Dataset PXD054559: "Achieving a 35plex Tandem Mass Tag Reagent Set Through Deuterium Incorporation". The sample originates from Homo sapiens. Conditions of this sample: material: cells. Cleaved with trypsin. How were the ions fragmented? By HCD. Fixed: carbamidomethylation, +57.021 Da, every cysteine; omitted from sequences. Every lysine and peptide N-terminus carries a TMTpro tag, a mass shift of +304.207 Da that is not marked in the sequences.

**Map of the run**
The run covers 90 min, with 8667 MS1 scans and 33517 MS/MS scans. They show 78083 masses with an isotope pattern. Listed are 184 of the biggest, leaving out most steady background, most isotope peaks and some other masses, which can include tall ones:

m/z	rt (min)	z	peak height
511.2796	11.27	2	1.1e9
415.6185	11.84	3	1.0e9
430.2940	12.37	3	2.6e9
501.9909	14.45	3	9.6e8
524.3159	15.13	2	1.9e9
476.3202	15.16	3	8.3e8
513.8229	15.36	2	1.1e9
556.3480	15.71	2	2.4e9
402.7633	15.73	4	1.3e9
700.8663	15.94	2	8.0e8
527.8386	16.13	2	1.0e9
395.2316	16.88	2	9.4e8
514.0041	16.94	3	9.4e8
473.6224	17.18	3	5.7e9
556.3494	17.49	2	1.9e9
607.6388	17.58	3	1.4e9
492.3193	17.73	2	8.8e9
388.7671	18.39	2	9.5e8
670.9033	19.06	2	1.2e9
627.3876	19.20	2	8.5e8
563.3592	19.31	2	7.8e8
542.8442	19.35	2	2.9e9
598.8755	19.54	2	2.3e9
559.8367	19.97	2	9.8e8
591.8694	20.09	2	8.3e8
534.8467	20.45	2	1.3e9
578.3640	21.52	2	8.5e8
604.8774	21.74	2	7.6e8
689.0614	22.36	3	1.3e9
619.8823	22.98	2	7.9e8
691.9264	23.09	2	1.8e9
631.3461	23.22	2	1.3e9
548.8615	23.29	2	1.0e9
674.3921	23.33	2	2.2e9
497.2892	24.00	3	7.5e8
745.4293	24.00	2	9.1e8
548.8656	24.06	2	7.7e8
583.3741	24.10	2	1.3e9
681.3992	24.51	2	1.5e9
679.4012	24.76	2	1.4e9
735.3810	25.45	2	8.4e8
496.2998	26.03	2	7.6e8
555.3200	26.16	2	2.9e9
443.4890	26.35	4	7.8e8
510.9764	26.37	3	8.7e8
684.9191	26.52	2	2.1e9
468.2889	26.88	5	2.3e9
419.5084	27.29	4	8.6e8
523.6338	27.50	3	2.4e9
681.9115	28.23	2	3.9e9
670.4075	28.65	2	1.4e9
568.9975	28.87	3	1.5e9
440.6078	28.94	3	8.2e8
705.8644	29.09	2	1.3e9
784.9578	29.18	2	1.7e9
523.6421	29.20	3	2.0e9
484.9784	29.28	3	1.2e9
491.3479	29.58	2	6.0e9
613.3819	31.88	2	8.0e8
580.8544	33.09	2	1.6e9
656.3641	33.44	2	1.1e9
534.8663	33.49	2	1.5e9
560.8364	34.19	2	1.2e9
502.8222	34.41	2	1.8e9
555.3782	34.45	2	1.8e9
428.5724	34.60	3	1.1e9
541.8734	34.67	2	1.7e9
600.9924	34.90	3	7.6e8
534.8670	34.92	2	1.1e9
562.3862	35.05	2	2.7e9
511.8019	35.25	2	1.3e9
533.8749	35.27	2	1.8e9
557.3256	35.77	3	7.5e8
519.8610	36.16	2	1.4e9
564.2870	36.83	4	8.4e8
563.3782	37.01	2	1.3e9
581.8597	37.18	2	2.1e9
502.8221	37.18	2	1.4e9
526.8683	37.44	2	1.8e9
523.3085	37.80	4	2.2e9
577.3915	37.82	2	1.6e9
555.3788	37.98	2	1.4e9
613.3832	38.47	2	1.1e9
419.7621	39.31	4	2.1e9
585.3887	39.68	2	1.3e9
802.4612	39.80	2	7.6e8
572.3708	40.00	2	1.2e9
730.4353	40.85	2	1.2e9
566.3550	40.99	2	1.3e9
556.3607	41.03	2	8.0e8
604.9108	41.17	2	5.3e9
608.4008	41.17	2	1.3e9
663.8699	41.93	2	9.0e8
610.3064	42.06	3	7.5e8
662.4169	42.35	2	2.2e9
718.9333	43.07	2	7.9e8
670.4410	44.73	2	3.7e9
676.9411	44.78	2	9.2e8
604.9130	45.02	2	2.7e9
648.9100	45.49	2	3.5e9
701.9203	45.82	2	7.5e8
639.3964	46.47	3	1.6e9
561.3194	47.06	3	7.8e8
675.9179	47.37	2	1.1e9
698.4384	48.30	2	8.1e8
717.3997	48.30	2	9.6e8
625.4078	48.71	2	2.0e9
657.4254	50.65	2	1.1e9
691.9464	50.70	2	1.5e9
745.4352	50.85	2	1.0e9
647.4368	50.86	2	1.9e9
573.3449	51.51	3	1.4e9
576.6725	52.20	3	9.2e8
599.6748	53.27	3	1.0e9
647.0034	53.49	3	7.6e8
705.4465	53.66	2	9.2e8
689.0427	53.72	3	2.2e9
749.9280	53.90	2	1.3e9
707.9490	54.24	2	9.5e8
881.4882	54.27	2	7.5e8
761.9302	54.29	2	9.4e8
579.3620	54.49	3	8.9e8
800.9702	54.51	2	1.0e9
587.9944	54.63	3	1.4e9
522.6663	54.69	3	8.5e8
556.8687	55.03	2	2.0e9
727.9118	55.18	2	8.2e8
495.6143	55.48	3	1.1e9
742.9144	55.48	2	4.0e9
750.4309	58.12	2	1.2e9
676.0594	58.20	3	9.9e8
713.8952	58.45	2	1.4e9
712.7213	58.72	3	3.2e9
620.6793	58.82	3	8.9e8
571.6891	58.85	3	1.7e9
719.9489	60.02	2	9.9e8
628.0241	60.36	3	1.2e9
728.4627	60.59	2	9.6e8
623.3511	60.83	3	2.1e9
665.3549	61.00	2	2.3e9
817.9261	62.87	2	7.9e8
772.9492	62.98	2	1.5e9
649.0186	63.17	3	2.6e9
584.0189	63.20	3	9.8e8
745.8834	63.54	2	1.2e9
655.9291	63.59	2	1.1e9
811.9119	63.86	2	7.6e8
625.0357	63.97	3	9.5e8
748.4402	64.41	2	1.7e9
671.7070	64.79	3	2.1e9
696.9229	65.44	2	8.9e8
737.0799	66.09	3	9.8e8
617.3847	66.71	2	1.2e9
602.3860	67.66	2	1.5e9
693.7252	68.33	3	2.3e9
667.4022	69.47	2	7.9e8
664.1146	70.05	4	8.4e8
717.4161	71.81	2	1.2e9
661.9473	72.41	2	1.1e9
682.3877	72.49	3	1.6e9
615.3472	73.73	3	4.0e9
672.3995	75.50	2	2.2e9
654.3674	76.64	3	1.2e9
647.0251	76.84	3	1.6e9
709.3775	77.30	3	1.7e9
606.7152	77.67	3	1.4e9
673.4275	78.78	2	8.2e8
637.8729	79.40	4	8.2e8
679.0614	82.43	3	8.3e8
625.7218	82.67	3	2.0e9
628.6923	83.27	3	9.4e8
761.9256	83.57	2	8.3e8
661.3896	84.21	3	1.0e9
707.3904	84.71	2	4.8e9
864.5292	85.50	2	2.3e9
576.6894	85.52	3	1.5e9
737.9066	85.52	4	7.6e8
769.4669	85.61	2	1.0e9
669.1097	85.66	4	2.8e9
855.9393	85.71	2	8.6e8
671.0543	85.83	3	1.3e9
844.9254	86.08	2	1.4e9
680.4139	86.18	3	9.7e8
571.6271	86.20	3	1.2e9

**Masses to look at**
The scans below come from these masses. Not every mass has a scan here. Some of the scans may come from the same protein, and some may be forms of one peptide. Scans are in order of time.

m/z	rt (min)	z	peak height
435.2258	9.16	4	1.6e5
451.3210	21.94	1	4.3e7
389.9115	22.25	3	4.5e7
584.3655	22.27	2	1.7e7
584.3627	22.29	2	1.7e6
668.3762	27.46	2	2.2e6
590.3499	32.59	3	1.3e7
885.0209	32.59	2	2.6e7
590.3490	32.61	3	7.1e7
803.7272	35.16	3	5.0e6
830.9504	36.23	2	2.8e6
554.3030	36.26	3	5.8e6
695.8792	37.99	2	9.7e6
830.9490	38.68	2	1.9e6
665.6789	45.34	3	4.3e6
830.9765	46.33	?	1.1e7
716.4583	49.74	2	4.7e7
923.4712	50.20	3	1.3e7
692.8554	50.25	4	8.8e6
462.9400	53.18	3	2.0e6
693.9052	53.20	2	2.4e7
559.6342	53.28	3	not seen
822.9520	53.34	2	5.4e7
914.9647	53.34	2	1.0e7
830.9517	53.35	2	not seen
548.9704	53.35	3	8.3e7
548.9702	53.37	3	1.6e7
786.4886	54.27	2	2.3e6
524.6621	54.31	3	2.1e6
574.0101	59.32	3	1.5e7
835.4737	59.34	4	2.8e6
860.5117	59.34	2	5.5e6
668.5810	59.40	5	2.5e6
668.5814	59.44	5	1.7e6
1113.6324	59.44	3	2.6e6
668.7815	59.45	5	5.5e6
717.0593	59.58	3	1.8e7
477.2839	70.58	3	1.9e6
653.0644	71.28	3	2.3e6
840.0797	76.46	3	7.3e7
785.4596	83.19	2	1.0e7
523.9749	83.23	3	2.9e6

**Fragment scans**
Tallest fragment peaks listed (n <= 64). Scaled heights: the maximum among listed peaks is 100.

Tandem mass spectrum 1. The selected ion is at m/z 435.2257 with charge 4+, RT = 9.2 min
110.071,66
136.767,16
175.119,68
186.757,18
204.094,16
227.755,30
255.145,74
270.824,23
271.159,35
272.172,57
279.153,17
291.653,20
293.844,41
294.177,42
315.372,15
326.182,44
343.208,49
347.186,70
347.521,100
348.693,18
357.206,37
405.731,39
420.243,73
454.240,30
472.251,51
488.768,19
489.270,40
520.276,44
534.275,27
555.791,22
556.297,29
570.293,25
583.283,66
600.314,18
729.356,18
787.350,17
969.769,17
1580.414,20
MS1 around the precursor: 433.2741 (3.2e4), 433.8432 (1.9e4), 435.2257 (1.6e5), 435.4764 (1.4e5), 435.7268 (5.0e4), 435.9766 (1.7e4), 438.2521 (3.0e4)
Match: DHRPPCAQEAPR (confidence 99%)
Fragment annotation:
imm H 110.07
y1 175.12
y2-NH3 255.15
b4 3+ 270.82
y2 272.17
b2 2+ 279.15
y5-H2O 2+ 291.65
y3-NH3 326.18
y3 343.21
b3-NH3 2+ 348.69
b3 2+ 357.21
b4 2+ 405.73
b1 420.24
y4-H2O 454.24
y4 472.25
b6 2+ 534.28
y5-NH3 583.28
y5 600.31

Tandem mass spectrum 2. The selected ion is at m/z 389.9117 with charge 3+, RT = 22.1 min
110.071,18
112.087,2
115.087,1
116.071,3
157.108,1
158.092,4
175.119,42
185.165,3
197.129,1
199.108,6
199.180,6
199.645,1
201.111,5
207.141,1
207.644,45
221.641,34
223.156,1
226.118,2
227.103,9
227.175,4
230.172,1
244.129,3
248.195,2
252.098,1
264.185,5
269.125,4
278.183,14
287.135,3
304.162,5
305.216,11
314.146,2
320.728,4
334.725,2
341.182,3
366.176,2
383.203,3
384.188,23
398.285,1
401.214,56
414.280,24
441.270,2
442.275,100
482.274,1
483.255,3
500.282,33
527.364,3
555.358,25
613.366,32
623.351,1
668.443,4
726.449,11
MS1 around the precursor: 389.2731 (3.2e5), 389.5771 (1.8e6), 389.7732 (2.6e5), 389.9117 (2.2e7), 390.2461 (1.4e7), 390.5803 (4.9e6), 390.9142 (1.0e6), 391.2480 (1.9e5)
Match: HLLVPER (confidence 99%)
Fragment annotation:
imm H 110.07
imm R-NH3 112.09
y1-H2O 157.11
y1-NH3 158.09
y1 175.12
internal VP 197.13
internal PE-CO 199.11
internal LL-CO 199.18
y3 2+ 201.11
b1 2+ 221.64
internal PE 227.10
internal LL 227.18
b2 2+ 278.18
y2-NH3 287.14
y2 304.16
intact tag 305.22
b3 2+ 334.73
y3-H2O 383.20
y3-NH3 384.19
y3 401.21
a1 414.28
b1 442.28
y4-H2O 482.27
y4-NH3 483.26
y4 500.28
a2 527.36
b2 555.36
y5 613.37
b3 668.44
y6 726.45

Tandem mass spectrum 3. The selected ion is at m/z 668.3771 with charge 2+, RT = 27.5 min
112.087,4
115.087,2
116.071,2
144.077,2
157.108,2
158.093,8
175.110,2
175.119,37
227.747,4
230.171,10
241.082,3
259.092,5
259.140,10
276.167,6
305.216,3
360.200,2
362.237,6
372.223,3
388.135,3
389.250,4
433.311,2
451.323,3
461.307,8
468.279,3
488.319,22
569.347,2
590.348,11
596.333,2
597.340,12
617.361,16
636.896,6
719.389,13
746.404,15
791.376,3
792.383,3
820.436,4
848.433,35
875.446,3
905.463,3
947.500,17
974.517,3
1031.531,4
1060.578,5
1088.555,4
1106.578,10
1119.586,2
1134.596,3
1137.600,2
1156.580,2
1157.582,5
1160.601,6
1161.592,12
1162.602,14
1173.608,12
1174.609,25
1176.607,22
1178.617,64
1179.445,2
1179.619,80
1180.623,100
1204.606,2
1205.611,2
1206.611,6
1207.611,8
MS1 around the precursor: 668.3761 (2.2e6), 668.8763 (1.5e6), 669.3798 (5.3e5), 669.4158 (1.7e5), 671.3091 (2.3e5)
Match: GVEEEVLTR (confidence 99%)
Fragment annotation:
imm R-NH3 112.09
y1-H2O 157.11
y1-NH3 158.09
y1 175.12
y2-NH3 259.14
y2 276.17
intact tag 305.22
b1 362.24
y3-NH3 372.22
internal EEE 388.14
y3 389.25
a2 433.31
b2 461.31
y4 488.32
b3 590.35
y5 617.36
b4 719.39
y6 746.40
a5 820.44
b5 848.43
y7 875.45
b6 947.50
y8 974.52
b7 1060.58

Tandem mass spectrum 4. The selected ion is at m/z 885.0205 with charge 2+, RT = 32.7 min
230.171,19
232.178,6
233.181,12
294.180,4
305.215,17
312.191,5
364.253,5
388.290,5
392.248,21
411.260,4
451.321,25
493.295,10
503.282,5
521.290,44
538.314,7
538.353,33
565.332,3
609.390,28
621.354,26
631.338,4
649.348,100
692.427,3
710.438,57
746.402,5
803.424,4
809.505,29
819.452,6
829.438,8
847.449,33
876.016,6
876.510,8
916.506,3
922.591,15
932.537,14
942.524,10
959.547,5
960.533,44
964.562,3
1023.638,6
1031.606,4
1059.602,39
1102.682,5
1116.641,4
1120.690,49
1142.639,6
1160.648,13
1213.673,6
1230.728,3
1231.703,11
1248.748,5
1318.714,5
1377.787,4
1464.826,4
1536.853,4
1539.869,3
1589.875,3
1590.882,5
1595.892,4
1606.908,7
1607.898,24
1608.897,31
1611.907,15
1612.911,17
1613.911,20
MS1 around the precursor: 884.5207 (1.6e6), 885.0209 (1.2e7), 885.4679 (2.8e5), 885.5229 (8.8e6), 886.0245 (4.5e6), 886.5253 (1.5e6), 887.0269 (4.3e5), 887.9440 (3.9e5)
Match: SEQPTLVTASK (confidence 99%)
Fragment annotation:
internal PTL-H2O 294.18
intact tag 305.22
internal PTL 312.19
a1 364.25
b1 392.25
internal PTLV 411.26
y1 451.32
a2 493.30
b2-H2O 503.28
b2 521.29
y2 538.35
y3 609.39
a3 621.35
b3-H2O 631.34
b3 649.35
y4-H2O 692.43
y4 710.44
b4 746.40
y5 809.51
a5 819.45
b5-H2O 829.44
b5 847.45
p-H2O 2+ 876.02
p-NH3 2+ 876.51
y6 922.59
a6 932.54
b6-H2O 942.52
b6 960.53
y7 1023.64
a7 1031.61
b7 1059.60
y8-H2O 1102.68
y8 1120.69
b8-H2O 1142.64
b8 1160.65
b9-H2O 1213.67
y9-H2O 1230.73
y9 1248.75
b10 1318.71
y10 1377.79

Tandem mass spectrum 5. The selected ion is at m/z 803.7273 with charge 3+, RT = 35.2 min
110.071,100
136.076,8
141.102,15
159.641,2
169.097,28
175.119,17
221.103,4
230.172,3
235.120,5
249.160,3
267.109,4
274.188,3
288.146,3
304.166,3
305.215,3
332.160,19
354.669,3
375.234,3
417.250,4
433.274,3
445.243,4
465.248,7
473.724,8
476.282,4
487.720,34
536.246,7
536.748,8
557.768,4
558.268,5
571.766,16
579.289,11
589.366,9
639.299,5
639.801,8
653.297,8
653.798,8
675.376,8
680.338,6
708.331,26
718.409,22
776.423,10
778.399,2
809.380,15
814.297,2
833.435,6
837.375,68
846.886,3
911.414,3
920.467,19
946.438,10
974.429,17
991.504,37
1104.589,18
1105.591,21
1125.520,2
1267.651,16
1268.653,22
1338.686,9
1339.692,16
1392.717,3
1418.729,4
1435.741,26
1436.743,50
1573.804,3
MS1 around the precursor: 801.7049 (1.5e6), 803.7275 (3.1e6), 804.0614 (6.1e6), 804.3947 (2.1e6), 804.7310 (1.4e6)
Match: CNEEHPAYLASDEITTVR (confidence 99%)
Fragment annotation:
imm H 110.07
imm Y 136.08
internal PA-CO 141.10
internal PA 169.10
y1 175.12
internal HP 235.12
internal EH 267.11
y2 274.19
intact tag 305.22
internal PAY 332.16
y3 375.23
internal PAYL 445.24
b1 465.25
y4 476.28
b5 2+ 487.72
b6 2+ 536.25
b6 2+ isotope 536.75
b7 2+ 571.77
b2 579.29
y5 589.37
b8 2+ 653.30
b8 2+ isotope 653.80
a3 680.34
b3 708.33
y6 718.41
a4 809.38
y7 833.44
b4 837.38
y8 920.47
a5 946.44
b5 974.43
y9 991.50
y10 1104.59
y10 isotope 1105.59
y11 1267.65
y11 isotope 1268.65
y12 1338.69
y13 1435.74

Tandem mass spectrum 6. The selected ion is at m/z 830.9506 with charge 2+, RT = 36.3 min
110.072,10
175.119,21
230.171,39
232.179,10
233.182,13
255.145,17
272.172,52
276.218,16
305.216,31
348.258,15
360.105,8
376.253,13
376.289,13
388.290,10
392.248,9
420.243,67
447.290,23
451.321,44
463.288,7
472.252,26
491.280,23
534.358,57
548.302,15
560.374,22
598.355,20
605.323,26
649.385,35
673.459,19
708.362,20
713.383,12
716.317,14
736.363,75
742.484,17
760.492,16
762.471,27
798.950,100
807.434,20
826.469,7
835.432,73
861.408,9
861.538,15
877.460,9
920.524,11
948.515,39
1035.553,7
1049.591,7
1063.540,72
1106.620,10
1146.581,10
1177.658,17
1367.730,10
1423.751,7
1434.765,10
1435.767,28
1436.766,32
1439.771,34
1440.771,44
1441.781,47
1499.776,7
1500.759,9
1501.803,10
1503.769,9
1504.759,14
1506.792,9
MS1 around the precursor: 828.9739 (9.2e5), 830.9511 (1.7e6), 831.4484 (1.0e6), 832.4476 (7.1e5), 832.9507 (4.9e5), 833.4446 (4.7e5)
Match: DAGGMVIDM[+15.9949]K (confidence 99%)
Fragment annotation:
intact tag 305.22
a1 392.25
b1 420.24
y1 451.32
a2 463.29
b2 491.28
y2-CH4SO 534.36
b3 548.30
y2 598.36
b4 605.32
y3-CH4SO 649.39
y3 713.38
b5 736.36
y4-CH4SO 762.47
p-CH4SO 2+ 798.95
a6 807.43
y4 826.47
b6 835.43
y5-CH4SO 861.54
a7 920.52
b7 948.52
a8 1035.55
b8 1063.54
y8-CH4SO 1106.62
b9-CH4SO 1146.58
y9-CH4SO 1177.66

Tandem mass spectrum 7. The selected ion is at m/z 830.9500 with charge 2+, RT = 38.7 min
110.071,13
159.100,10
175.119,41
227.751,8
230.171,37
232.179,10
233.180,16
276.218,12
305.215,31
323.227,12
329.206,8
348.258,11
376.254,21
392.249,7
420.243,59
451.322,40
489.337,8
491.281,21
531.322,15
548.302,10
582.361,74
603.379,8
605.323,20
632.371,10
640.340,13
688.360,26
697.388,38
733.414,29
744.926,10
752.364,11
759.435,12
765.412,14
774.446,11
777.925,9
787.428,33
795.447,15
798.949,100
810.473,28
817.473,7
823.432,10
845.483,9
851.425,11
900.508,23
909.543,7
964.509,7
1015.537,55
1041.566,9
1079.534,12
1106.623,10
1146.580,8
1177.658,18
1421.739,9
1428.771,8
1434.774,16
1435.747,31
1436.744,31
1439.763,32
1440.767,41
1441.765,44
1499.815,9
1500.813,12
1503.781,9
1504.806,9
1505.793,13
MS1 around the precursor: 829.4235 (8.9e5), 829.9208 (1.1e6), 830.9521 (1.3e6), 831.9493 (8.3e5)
Same precursor as scan 6, but 2 min later. A modification may sit on another residue here, which would move the fragments between the two sites. Recurring here: that scan's b1, b2, b3, b4 and y1.
Match: DAGGM[+15.9949]VIDMK (confidence 99%)
Fragment annotation:
intact tag 305.22
a1 392.25
b1 420.24
y1 451.32
b2 491.28
b3 548.30
y2 582.36
b4 605.32
b5-CH4SO 688.36
y3 697.39
b5 752.36
b6-CH4SO 787.43
p-CH4SO 2+ 798.95
y4 810.47
a6 823.43
b6 851.43
b7-CH4SO 900.51
y5 909.54
b7 964.51
b8-CH4SO 1015.54
b8 1079.53
y8-CH4SO 1106.62
b9-CH4SO 1146.58
y9-CH4SO 1177.66

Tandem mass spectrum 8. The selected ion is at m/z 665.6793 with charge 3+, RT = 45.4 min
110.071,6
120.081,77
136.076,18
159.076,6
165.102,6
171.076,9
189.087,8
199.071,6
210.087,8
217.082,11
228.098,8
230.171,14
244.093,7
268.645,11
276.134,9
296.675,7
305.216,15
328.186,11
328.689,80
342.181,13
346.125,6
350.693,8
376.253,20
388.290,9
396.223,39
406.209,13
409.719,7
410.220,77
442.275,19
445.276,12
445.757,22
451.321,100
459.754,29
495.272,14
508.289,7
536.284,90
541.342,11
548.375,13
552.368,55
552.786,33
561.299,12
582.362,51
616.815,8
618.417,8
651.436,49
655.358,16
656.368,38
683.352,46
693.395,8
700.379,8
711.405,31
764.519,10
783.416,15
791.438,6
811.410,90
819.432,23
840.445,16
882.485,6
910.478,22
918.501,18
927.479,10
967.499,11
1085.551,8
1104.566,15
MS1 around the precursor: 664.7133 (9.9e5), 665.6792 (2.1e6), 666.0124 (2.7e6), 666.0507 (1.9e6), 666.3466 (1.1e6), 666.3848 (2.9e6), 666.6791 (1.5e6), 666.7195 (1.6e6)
Match: ACFQVGTSEEMK (confidence 99%)
Fragment annotation:
imm F 120.08
internal GT 159.08
internal TS-H2O 171.08
internal TS 189.09
internal SE-H2O 199.07
internal SE 217.08
internal FQ 276.13
intact tag 305.22
internal SEE 346.13
b1 376.25
y1 451.32
a2 508.29
b2 536.28
y2 582.36
a3 655.36
b3 683.35
y3-H2O 693.40
y3 711.41
a4 783.42
b4 811.41
y4 840.45
a5 882.49
b5 910.48
y5 927.48
b6 967.50
y7 1085.55
Likely interfering peptide: HVDYVADQIVTK/3 at m/z 666.05, with b2 541.34, y2 552.37, y3 651.44, b3 656.37, y4 764.52, b4 819.43, b5 918.50, b7 1104.57

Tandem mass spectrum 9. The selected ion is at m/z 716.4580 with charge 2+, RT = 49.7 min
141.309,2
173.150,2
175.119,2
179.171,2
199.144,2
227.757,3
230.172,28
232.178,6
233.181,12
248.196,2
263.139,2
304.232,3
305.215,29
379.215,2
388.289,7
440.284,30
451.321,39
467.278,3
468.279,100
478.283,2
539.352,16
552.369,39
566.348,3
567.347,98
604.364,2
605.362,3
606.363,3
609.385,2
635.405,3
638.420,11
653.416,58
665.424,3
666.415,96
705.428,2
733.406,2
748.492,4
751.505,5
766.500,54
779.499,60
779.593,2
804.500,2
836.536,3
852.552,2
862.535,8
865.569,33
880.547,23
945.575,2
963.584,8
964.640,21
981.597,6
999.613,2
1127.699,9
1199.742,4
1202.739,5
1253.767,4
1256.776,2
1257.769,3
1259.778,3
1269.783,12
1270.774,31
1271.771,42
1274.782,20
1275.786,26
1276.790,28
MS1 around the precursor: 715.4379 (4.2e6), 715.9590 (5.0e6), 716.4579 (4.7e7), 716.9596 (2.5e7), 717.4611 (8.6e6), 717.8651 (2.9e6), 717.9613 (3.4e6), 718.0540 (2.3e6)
Match: YVVLTTK (confidence 99%)
Fragment annotation:
internal VV 199.14
intact tag 305.22
a1 440.28
y1 451.32
b1 468.28
a2 539.35
y2 552.37
b2 567.35
y3-H2O 635.41
a3 638.42
y3 653.42
b3 666.42
y4-H2O 748.49
a4 751.51
y4 766.50
b4 779.50
a5 852.55
b5-H2O 862.54
y5 865.57
b5 880.55
b6-H2O 963.58
y6 964.64
b6 981.60

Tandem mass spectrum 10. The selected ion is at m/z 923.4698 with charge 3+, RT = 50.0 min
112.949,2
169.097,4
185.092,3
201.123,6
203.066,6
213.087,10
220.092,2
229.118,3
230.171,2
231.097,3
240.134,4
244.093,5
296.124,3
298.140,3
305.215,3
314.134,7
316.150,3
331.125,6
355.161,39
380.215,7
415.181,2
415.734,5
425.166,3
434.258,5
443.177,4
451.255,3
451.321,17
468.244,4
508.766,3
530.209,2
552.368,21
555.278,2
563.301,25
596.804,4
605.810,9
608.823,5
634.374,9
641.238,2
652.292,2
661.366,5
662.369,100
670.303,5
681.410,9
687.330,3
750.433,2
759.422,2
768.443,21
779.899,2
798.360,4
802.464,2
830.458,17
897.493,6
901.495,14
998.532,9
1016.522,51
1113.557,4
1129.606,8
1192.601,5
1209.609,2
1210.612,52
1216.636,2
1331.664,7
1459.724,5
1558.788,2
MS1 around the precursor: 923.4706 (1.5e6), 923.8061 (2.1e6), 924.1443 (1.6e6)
Match: EEVPAADLSDQVPDTESETK (confidence 99%)
Fragment annotation:
internal PA 169.10
internal PD-CO 185.09
internal LS 201.12
internal SD 203.07
internal PD 213.09
internal EV 229.12
internal TE 231.10
internal PAA 240.13
internal DQ 244.09
internal PDT-H2O 296.12
internal DLS-H2O 298.14
intact tag 305.22
internal PDT 314.13
internal DLS 316.15
internal SDQ 331.13
internal PAAD 355.16
b1 434.26
internal PDTE 443.18
y1 451.32
internal PAADL 468.24
internal PDTES 530.21
y2 552.37
internal PAADLS 555.28
b2 563.30
y8-H2O 2+ 596.80
y8 2+ 605.81
a3 634.37
b3 662.37
y3 681.41
y4-H2O 750.43
b4 759.42
y4 768.44
a5 802.46
b5 830.46
y5 897.49
b6 901.50
y6 998.53
b7 1016.52
y7 1113.56
b8 1129.61
y8-H2O 1192.60
y8 1210.61
b9 1216.64
b10 1331.66
b11 1459.72
b12 1558.79

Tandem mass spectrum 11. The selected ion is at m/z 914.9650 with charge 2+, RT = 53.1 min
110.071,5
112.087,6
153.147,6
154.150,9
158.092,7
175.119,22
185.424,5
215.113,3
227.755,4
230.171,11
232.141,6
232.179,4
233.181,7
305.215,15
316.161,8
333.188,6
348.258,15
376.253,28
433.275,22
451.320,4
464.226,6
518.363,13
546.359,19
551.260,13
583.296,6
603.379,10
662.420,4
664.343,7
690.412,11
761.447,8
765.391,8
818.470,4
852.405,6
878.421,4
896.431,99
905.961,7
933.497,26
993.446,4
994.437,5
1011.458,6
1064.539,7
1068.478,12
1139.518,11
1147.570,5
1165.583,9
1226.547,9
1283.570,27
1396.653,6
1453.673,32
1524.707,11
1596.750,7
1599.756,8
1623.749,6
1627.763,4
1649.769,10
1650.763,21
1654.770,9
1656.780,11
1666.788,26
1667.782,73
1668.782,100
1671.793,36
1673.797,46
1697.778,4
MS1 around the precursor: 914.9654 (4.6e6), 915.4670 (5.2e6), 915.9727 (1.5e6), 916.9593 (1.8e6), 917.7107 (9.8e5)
Match: AGLGSAGDMTLSMTGR (confidence 99%)
Fragment annotation:
imm R-NH3 112.09
y1-NH3 158.09
y1 175.12
y2-NH3 215.11
y2 232.14
intact tag 305.22
y3-NH3 316.16
y3 333.19
a1 348.26
b1 376.25
b2 433.28
y4 464.23
a3 518.36
b3 546.36
y5 551.26
b4 603.38
a5 662.42
y6 664.34
b5 690.41
b6 761.45
y7 765.39
b7 818.47
y8-H2O 878.42
y8 896.43
p-H2O 2+ 905.96
b8 933.50
y9-H2O 993.45
y9-NH3 994.44
y9 1011.46
b9 1064.54
y10 1068.48
y11 1139.52
b10-H2O 1147.57
b10 1165.58
y12 1226.55
y13 1283.57
y14 1396.65
y15 1453.67

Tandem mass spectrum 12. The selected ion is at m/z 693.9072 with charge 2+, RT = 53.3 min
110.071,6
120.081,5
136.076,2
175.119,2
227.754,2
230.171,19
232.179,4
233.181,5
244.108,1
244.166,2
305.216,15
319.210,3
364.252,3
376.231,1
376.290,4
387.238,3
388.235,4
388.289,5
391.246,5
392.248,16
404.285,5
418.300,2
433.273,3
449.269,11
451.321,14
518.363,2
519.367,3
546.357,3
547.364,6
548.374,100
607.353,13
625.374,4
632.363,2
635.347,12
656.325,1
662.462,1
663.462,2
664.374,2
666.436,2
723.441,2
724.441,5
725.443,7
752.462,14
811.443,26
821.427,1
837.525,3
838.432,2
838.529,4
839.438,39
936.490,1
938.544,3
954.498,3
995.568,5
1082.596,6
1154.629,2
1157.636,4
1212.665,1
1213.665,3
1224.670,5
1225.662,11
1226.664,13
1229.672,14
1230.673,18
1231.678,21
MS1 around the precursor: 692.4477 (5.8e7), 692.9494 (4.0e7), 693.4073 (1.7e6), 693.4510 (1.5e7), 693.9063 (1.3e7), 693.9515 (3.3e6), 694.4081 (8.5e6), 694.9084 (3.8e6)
Match: SGWGFPK (confidence 95%)
Fragment annotation:
imm F 120.08
internal GW 244.11
intact tag 305.22
a1 364.25
b1 392.25
b2 449.27
y1 451.32
y2 548.37
a3 607.35
b3 635.35
y4 752.46
a5 811.44
b5-H2O 821.43
b5 839.44
b6 936.49
y5 938.54
y6 995.57

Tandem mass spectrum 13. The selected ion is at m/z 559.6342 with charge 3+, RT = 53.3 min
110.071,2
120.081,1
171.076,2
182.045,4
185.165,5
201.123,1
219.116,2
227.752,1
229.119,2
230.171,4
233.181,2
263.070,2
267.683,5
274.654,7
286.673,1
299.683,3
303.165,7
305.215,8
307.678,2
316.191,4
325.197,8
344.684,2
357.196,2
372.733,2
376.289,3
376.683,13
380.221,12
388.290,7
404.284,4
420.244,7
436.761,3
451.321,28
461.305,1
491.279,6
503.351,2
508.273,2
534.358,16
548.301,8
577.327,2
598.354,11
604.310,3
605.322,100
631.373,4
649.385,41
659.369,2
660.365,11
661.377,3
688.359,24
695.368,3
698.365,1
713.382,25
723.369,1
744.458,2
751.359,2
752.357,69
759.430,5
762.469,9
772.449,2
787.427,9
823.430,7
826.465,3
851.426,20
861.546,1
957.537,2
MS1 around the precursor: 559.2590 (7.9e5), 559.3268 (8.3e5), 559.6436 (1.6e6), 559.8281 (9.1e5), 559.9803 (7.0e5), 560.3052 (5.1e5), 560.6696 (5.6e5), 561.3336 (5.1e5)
Compared with scan 6, the neutral mass is about 15.99 Da heavier. Shared peaks include that scan's b1, b2, b3, b4, y1, y2, y3 and y4. Moved by the same mass: scan 6's b5 to 752.36, b6 to 851.43.
Match: DAGGM[+15.9949]VIDM[+15.9949]K (confidence 99%)
Fragment annotation:
internal ID-CO 201.12
internal ID 229.12
internal DM[+15.9949] 263.07
y2-CH4SO 2+ 267.68
y2 2+ 299.68
intact tag 305.22
y3-CH4SO 2+ 325.20
y3 2+ 357.20
b1 420.24
y1 451.32
b2 491.28
y2-CH4SO 534.36
b3 548.30
a4 577.33
y2 598.35
b4 605.32
y3-CH4SO 649.39
b5-CH4SO 688.36
y3-H2O 695.37
y3 713.38
b5 752.36
y4-CH4SO 762.47
b6-CH4SO 787.43
a6 823.43
y4 826.47
b6 851.43

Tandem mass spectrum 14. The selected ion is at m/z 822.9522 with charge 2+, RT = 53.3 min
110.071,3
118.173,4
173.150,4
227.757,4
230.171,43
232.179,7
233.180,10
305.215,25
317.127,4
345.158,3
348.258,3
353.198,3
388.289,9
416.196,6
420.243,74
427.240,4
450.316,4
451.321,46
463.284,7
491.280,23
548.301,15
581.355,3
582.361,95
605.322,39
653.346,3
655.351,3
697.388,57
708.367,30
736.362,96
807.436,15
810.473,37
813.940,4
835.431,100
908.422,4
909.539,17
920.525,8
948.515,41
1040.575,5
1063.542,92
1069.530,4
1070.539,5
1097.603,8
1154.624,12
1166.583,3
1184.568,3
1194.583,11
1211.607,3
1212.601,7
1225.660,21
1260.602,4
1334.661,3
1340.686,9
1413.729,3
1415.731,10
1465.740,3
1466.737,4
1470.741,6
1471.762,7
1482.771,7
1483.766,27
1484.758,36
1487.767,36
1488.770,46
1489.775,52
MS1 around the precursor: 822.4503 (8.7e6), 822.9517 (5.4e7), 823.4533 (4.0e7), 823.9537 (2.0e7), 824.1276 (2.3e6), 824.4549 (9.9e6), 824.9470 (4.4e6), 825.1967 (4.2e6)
Relative to scan 7, the neutral mass is about 16.00 Da lighter. The peaks in common include scan 7's b2, b3, b4, y1, y2, y3, y4 and y5. Shifted by that mass: scan 7's b5 to 736.36, b6 to 835.43, b7 to 948.52, b8 to 1063.54.
Match: DAGGMVIDMK (confidence 99%)
Fragment annotation:
intact tag 305.22
internal AGGM 317.13
internal GGMV 345.16
b1 420.24
y1 451.32
a2 463.28
b2 491.28
b3 548.30
y2 582.36
b4 605.32
y3 697.39
a5 708.37
b5 736.36
a6 807.44
y4 810.47
p-H2O 2+ 813.94
b6 835.43
y5 909.54
a7 920.53
b7 948.52
y6 1040.58
b8 1063.54
y7 1097.60
y8 1154.62
a9 1166.58
b9 1194.58
y9 1225.66

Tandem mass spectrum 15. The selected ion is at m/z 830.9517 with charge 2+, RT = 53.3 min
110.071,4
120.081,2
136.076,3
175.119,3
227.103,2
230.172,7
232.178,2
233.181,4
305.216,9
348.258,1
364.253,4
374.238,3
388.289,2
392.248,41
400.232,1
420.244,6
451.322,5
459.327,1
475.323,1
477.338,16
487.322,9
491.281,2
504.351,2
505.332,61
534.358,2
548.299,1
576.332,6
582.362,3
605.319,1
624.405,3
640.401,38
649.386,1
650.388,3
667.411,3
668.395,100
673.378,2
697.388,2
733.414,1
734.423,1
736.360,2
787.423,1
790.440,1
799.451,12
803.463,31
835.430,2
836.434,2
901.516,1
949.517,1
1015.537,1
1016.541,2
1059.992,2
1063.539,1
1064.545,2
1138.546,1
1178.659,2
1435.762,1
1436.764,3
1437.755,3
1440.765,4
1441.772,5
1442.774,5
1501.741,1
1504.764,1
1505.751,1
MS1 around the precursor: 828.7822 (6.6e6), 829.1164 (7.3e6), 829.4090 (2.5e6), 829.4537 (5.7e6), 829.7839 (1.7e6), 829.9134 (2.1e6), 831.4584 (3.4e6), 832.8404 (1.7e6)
The same precursor as scan 6, but 17 min later. The peaks in common include scan 6's b1, b2, b3, b4, b5, b6, b8 and y1.
Match: DAGGMVIDM[+15.9949]K (confidence 85%)
Fragment annotation:
intact tag 305.22
a1 392.25
b1 420.24
y1 451.32
b2 491.28
y2-CH4SO 534.36
b3 548.30
b4 605.32
y3-CH4SO 649.39
b5 736.36
b6 835.43
b8 1063.54

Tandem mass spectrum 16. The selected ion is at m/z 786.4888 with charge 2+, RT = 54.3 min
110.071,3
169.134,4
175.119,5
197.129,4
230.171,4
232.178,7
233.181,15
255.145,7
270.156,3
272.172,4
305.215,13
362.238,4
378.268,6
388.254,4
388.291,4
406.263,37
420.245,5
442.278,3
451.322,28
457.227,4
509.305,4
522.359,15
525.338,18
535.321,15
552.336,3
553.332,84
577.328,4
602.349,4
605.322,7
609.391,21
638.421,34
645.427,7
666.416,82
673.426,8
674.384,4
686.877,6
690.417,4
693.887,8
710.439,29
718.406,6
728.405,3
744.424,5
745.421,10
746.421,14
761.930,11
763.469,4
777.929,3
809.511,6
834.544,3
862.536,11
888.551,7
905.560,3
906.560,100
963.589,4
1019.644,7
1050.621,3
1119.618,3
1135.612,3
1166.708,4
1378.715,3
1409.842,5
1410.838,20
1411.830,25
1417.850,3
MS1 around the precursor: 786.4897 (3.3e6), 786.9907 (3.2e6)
Match: TFIPVTSAK (confidence 99%)
Fragment annotation:
internal PV-CO 169.13
internal PV 197.13
intact tag 305.22
a1 378.27
b1 406.26
y1 451.32
y2 522.36
a2 525.34
b2-H2O 535.32
b2 553.33
y3 609.39
a3 638.42
b3 666.42
y4 710.44
b4 763.47
y5 809.51
a5 834.54
b5 862.54
y6-H2O 888.55
y6 906.56
b6 963.59
y7 1019.64
b7 1050.62
y8 1166.71

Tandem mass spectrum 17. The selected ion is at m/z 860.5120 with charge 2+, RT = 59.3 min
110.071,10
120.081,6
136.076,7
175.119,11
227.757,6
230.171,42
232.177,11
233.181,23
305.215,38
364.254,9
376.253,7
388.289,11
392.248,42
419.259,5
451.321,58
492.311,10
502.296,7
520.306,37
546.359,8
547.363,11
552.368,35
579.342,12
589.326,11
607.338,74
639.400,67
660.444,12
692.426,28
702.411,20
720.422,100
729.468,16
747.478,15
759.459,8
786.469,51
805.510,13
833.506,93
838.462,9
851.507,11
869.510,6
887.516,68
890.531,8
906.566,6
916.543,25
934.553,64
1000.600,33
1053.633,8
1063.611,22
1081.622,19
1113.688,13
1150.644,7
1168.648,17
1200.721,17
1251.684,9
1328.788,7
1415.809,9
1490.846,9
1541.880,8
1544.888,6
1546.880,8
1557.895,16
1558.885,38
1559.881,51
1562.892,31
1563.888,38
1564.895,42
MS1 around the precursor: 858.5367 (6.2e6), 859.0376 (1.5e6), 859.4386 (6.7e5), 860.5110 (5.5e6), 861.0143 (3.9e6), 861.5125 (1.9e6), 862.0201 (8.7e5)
Match: SQSLLTFSTK (confidence 99%)
Fragment annotation:
imm F 120.08
intact tag 305.22
a1 364.25
b1 392.25
y1 451.32
a2 492.31
b2-H2O 502.30
b2 520.31
y2 552.37
a3 579.34
b3-H2O 589.33
b3 607.34
y3 639.40
a4 692.43
b4-H2O 702.41
b4 720.42
y4 786.47
a5 805.51
b5 833.51
p-H2O 2+ 851.51
y5-H2O 869.51
y5 887.52
b6-H2O 916.54
b6 934.55
y6 1000.60
a7 1053.63
b7-H2O 1063.61
b7 1081.62
y7 1113.69
b8-H2O 1150.64
b8 1168.65
y8 1200.72
b9-H2O 1251.68
y9 1328.79

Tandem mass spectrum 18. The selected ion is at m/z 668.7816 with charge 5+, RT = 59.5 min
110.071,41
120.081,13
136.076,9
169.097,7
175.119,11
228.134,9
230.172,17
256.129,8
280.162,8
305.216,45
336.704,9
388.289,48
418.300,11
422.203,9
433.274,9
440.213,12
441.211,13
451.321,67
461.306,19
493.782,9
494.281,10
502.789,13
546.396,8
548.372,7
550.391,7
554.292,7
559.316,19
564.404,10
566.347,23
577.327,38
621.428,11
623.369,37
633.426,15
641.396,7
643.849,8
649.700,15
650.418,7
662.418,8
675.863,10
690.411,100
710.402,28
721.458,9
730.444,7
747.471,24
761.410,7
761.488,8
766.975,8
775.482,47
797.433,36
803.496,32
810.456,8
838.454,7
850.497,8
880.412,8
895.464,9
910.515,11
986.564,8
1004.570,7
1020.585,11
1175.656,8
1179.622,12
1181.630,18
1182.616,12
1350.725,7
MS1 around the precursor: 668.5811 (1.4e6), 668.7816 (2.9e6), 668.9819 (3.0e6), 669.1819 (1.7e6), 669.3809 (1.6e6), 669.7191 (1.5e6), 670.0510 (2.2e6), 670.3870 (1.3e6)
Match: QGSLINSLKPSGPTPASGQLSSGDK at M+1 (confidence 99%)
Fragment annotation:
internal PA 169.10
internal IN 228.13
internal GPT 256.13
intact tag 305.22
b1 433.27
internal PSGPT 440.21
internal PASGQ 441.21
y1 451.32
internal LK 546.40
internal PASGQL 554.29
b3-H2O 559.32
y2 566.35
b3 577.33
y3 623.37
internal SLK 633.43
a4 662.42
y11 2+ 675.86
b4 690.41
y4 710.40
internal NSLK 747.47
b9-NH3 2+ 766.98
b9 2+ 775.48
y5 797.43
b5 803.50
y16 2+ 895.46
y6 910.52
b7-H2O 986.56
b7 1004.57
y11 1350.73

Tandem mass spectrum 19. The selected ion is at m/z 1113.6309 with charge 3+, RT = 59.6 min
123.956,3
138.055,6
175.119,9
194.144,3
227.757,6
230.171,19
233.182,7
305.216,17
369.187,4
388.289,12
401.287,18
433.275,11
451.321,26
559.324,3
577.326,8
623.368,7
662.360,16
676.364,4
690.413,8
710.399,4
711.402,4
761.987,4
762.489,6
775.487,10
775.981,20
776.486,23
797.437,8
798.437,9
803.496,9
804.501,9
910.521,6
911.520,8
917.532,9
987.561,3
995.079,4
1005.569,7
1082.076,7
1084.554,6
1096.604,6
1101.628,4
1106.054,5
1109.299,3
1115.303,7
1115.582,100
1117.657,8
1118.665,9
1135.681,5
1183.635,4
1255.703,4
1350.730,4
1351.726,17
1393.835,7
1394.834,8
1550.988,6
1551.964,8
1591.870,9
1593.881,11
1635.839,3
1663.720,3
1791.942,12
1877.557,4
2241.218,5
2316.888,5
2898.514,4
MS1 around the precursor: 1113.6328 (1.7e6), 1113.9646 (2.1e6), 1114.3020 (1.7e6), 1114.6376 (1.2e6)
Match: QGSLINSLKPSGPTPASGQLSSGDK (confidence 99%)
Fragment annotation:
intact tag 305.22
b1 433.28
y1 451.32
b3-H2O 559.32
b3 577.33
y3 623.37
b4 690.41
y4 710.40
b9 2+ 775.49
y5 797.44
b5 803.50
b5 isotope 804.50
y6 910.52
b6 917.53
b7-NH3 987.56
b14 2+ 995.08
b8 1117.66
b8 isotope 1118.67
y11 1350.73

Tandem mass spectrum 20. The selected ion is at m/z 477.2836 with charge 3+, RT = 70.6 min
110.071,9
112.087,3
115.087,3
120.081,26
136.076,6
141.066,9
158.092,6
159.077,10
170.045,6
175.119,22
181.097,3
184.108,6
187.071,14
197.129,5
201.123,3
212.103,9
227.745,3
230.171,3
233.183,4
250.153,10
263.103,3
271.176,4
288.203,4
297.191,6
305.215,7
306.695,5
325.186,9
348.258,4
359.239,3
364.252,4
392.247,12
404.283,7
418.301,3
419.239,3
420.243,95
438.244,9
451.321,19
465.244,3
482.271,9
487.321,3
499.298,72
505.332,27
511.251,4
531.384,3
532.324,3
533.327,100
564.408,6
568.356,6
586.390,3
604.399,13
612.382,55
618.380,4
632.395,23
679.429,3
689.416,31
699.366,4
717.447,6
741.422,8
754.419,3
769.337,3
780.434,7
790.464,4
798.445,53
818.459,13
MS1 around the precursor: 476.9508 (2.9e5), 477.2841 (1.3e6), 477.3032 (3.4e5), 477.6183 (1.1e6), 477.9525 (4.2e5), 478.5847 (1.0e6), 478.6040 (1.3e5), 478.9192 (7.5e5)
Match: DLVGELGT[-18.0106]ALR (confidence 90%)
Fragment annotation:
imm R-NH3 112.09
internal GT[-18.0106] 141.07
y1-NH3 158.09
internal GE-CO 159.08
y1 175.12
internal GE 187.07
internal GT[-18.0106]A 212.10
y5 2+ 250.15
y2-NH3 271.18
y2 288.20
intact tag 305.22
y6 2+ 306.70
internal LGT[-18.0106]A 325.19
y3 359.24
a1 392.25
b1 420.24
y5-NH3 482.27
y5 499.30
a2 505.33
b2 533.33
a3 604.40
y6 612.38
b3 632.40
b4 689.42
y7 741.42
y8-H2O 780.43
a5 790.46
y8 798.45
b5 818.46

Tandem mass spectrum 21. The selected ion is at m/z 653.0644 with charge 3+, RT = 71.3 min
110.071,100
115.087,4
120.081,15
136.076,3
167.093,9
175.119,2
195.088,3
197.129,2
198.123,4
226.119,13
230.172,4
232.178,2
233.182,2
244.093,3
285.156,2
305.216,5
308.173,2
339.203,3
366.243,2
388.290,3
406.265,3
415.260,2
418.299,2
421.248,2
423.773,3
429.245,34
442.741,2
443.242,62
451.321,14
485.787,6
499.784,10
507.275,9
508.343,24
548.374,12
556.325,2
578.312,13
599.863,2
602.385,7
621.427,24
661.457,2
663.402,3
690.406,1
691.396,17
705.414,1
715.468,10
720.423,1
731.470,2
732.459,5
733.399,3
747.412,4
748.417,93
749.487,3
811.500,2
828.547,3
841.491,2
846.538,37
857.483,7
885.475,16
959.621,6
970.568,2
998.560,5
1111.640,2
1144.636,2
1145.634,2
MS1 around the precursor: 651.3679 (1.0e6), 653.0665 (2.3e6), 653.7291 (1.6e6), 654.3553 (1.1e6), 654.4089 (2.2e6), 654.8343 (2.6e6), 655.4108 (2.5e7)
Match: SDALGHILPQLGK (confidence 99%)
Fragment annotation:
imm H 110.07
internal GH-CO 167.09
internal GH 195.09
internal PQ-CO 198.12
internal PQ 226.12
intact tag 305.22
internal LGH 308.17
internal LPQ 339.20
y5-NH3 2+ 415.26
y5 2+ 423.77
b6 2+ 443.24
y1 451.32
b7 2+ 499.78
b2 507.28
y2 508.34
b8 2+ 556.33
b3 578.31
y3 621.43
a4 663.40
b4 691.40
a5 720.42
y4-H2O 731.47
y4-NH3 732.46
b5 748.42
y4 749.49
y5 846.54
a6 857.48
b6 885.48
y6 959.62
a7 970.57
b7 998.56
b8 1111.64

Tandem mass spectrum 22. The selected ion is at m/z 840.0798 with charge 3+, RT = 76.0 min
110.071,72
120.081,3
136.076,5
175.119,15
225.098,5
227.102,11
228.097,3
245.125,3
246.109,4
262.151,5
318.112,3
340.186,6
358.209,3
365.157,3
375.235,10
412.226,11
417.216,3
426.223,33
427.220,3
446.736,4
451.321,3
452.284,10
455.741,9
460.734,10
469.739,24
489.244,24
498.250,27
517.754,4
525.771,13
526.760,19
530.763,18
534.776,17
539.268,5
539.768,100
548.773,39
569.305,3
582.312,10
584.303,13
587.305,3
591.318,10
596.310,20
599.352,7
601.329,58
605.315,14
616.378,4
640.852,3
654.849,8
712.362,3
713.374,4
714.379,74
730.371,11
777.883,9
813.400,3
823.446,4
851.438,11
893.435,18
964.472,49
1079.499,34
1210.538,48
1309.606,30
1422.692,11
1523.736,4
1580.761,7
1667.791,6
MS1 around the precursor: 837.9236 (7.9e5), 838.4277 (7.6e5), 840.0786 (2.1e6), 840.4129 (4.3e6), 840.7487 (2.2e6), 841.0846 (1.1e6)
Match: FFDHSGTLVMDAYEPEISR (confidence 99%)
Fragment annotation:
imm H 110.07
imm F 120.08
imm Y 136.08
y1 175.12
internal HS 225.10
internal EP 227.10
internal SGT-H2O 228.10
y2-NH3 245.13
internal SGT 246.11
y2 262.15
internal MDA 318.11
internal PEI 340.19
y3-NH3 358.21
y3 375.24
b4-H2O 2+ 417.22
b4 2+ 426.22
internal PEIS 427.22
b1 452.28
b5-H2O 2+ 460.73
b5 2+ 469.74
b6-H2O 2+ 489.24
b6 2+ 498.25
b7-H2O 2+ 539.77
b7 2+ 548.77
y5-NH3 584.30
b8-H2O 2+ 596.31
b2 599.35
y5 601.33
b8 2+ 605.32
b9 2+ 654.85
y6-H2O 712.36
b3 714.38
y6 730.37
b11 2+ 777.88
b12 2+ 813.40
a4 823.45
b4 851.44
y7 893.44
y8 964.47
y9 1079.50
y10 1210.54
y11 1309.61
y12 1422.69
y13 1523.74
y14 1580.76
y15 1667.79

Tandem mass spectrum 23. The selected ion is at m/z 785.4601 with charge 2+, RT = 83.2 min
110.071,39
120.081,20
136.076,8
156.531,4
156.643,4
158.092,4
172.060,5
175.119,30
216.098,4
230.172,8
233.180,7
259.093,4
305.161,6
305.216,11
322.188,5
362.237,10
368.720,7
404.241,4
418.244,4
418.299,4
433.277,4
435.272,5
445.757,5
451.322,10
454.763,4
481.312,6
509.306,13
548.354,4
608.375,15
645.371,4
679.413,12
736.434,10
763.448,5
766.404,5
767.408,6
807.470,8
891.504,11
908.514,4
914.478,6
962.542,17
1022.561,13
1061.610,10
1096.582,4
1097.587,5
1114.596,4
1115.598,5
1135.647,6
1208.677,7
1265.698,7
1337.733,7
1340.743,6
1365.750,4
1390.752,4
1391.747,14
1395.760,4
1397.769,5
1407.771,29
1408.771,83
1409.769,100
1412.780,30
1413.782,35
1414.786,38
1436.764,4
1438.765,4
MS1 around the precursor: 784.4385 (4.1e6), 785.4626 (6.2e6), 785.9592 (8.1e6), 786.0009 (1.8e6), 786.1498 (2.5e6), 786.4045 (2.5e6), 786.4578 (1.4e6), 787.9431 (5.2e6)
Match: GFVAGATNILFR (confidence 99%)
Fragment annotation:
imm F 120.08
y1-NH3 158.09
y1 175.12
y2-NH3 305.16
intact tag 305.22
y2 322.19
b1 362.24
y3-NH3 418.24
y3 435.27
a2 481.31
b2 509.31
y4 548.35
b3 608.38
y5-NH3 645.37
b4 679.41
b5 736.43
y6 763.45
b6 807.47
y8 891.50
b7 908.51
y9 962.54
b8 1022.56
y10 1061.61
b9 1135.65
y11 1208.68

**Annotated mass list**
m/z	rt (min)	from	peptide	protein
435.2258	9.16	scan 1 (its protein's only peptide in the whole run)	DHRPPCAQEAPR	SQSTM1 (rests on one peptide)
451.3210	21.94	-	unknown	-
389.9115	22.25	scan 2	HLLVPER	NUP214
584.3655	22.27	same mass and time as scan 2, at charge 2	HLLVPER	NUP214
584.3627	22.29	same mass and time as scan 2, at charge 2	HLLVPER	NUP214
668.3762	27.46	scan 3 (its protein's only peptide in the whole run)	GVEEEVLTR	CCDC138 (rests on one peptide)
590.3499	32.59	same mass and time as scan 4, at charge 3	SEQPTLVTASK	WDR75
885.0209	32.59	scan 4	SEQPTLVTASK	WDR75
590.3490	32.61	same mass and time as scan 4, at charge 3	SEQPTLVTASK	WDR75
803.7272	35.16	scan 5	CNEEHPAYLASDEITTVR	OPA1
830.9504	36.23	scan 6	DAGGMVIDM[+15.9949]K	NUP214
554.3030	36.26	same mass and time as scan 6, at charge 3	DAGGMVIDM[+15.9949]K	NUP214
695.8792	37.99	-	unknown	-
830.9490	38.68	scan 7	DAGGM[+15.9949]VIDMK	NUP214
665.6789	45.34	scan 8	ACFQVGTSEEMK	NUP214
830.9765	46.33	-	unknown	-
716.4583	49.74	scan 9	YVVLTTK	FUCA1
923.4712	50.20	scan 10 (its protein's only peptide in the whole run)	EEVPAADLSDQVPDTESETK	C3 of Bos taurus, a contaminant (rests on one peptide)
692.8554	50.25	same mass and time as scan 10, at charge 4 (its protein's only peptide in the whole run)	EEVPAADLSDQVPDTESETK	C3 of Bos taurus, a contaminant (rests on one peptide)
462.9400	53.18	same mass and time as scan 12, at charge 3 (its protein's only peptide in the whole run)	SGWGFPK	DCP2 (rests on one peptide)
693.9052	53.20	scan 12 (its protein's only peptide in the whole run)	SGWGFPK	DCP2 (rests on one peptide)
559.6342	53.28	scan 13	DAGGM[+15.9949]VIDM[+15.9949]K	NUP214
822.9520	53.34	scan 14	DAGGMVIDMK	NUP214
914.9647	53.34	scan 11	AGLGSAGDMTLSMTGR	CCDC9
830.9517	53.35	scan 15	DAGGMVIDM[+15.9949]K	NUP214
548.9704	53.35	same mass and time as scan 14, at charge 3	DAGGMVIDMK	NUP214
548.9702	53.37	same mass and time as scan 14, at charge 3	DAGGMVIDMK	NUP214
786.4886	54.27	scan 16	TFIPVTSAK	CD44
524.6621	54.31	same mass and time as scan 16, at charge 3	TFIPVTSAK	CD44
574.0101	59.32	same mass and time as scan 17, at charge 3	SQSLLTFSTK	WDR75
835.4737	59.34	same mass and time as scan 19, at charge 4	QGSLINSLKPSGPTPASGQLSSGDK	NUP214
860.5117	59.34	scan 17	SQSLLTFSTK	WDR75
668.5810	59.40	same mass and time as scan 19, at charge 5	QGSLINSLKPSGPTPASGQLSSGDK	NUP214
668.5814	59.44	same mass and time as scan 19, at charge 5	QGSLINSLKPSGPTPASGQLSSGDK	NUP214
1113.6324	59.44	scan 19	QGSLINSLKPSGPTPASGQLSSGDK	NUP214
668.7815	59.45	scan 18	QGSLINSLKPSGPTPASGQLSSGDK at M+1	NUP214
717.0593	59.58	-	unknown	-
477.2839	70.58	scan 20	DLVGELGT[-18.0106]ALR	FUCA1
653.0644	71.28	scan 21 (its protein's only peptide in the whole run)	SDALGHILPQLGK	LPIN3 (rests on one peptide)
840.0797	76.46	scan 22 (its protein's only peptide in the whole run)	FFDHSGTLVMDAYEPEISR	SPCS2 (rests on one peptide)
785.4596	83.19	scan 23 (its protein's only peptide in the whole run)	GFVAGATNILFR	AVL9 (rests on one peptide)
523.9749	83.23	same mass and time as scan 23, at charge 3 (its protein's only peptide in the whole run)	GFVAGATNILFR	AVL9 (rests on one peptide)

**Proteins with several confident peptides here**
- Scans 2, 6, 7, 8, 13, 14, 15, 18 and 19: 4 peptides of Nuclear pore complex protein Nup214 (NUP214, P35658). These scans cover residues 147-156, 727-738, 848-854 and 1165-1189 of its 2090 residues.
- Scans 4 and 17: 2 peptides of WD repeat-containing protein 75 (WDR75, Q8IWA0). These scans cover residues 456-466 and 662-671 of its 830 residues.
- Scans 9 and 20: 2 peptides of Tissue alpha-L-fucosidase (FUCA1, P04066). These scans cover residues 131-137 and 163-173 of its 466 residues.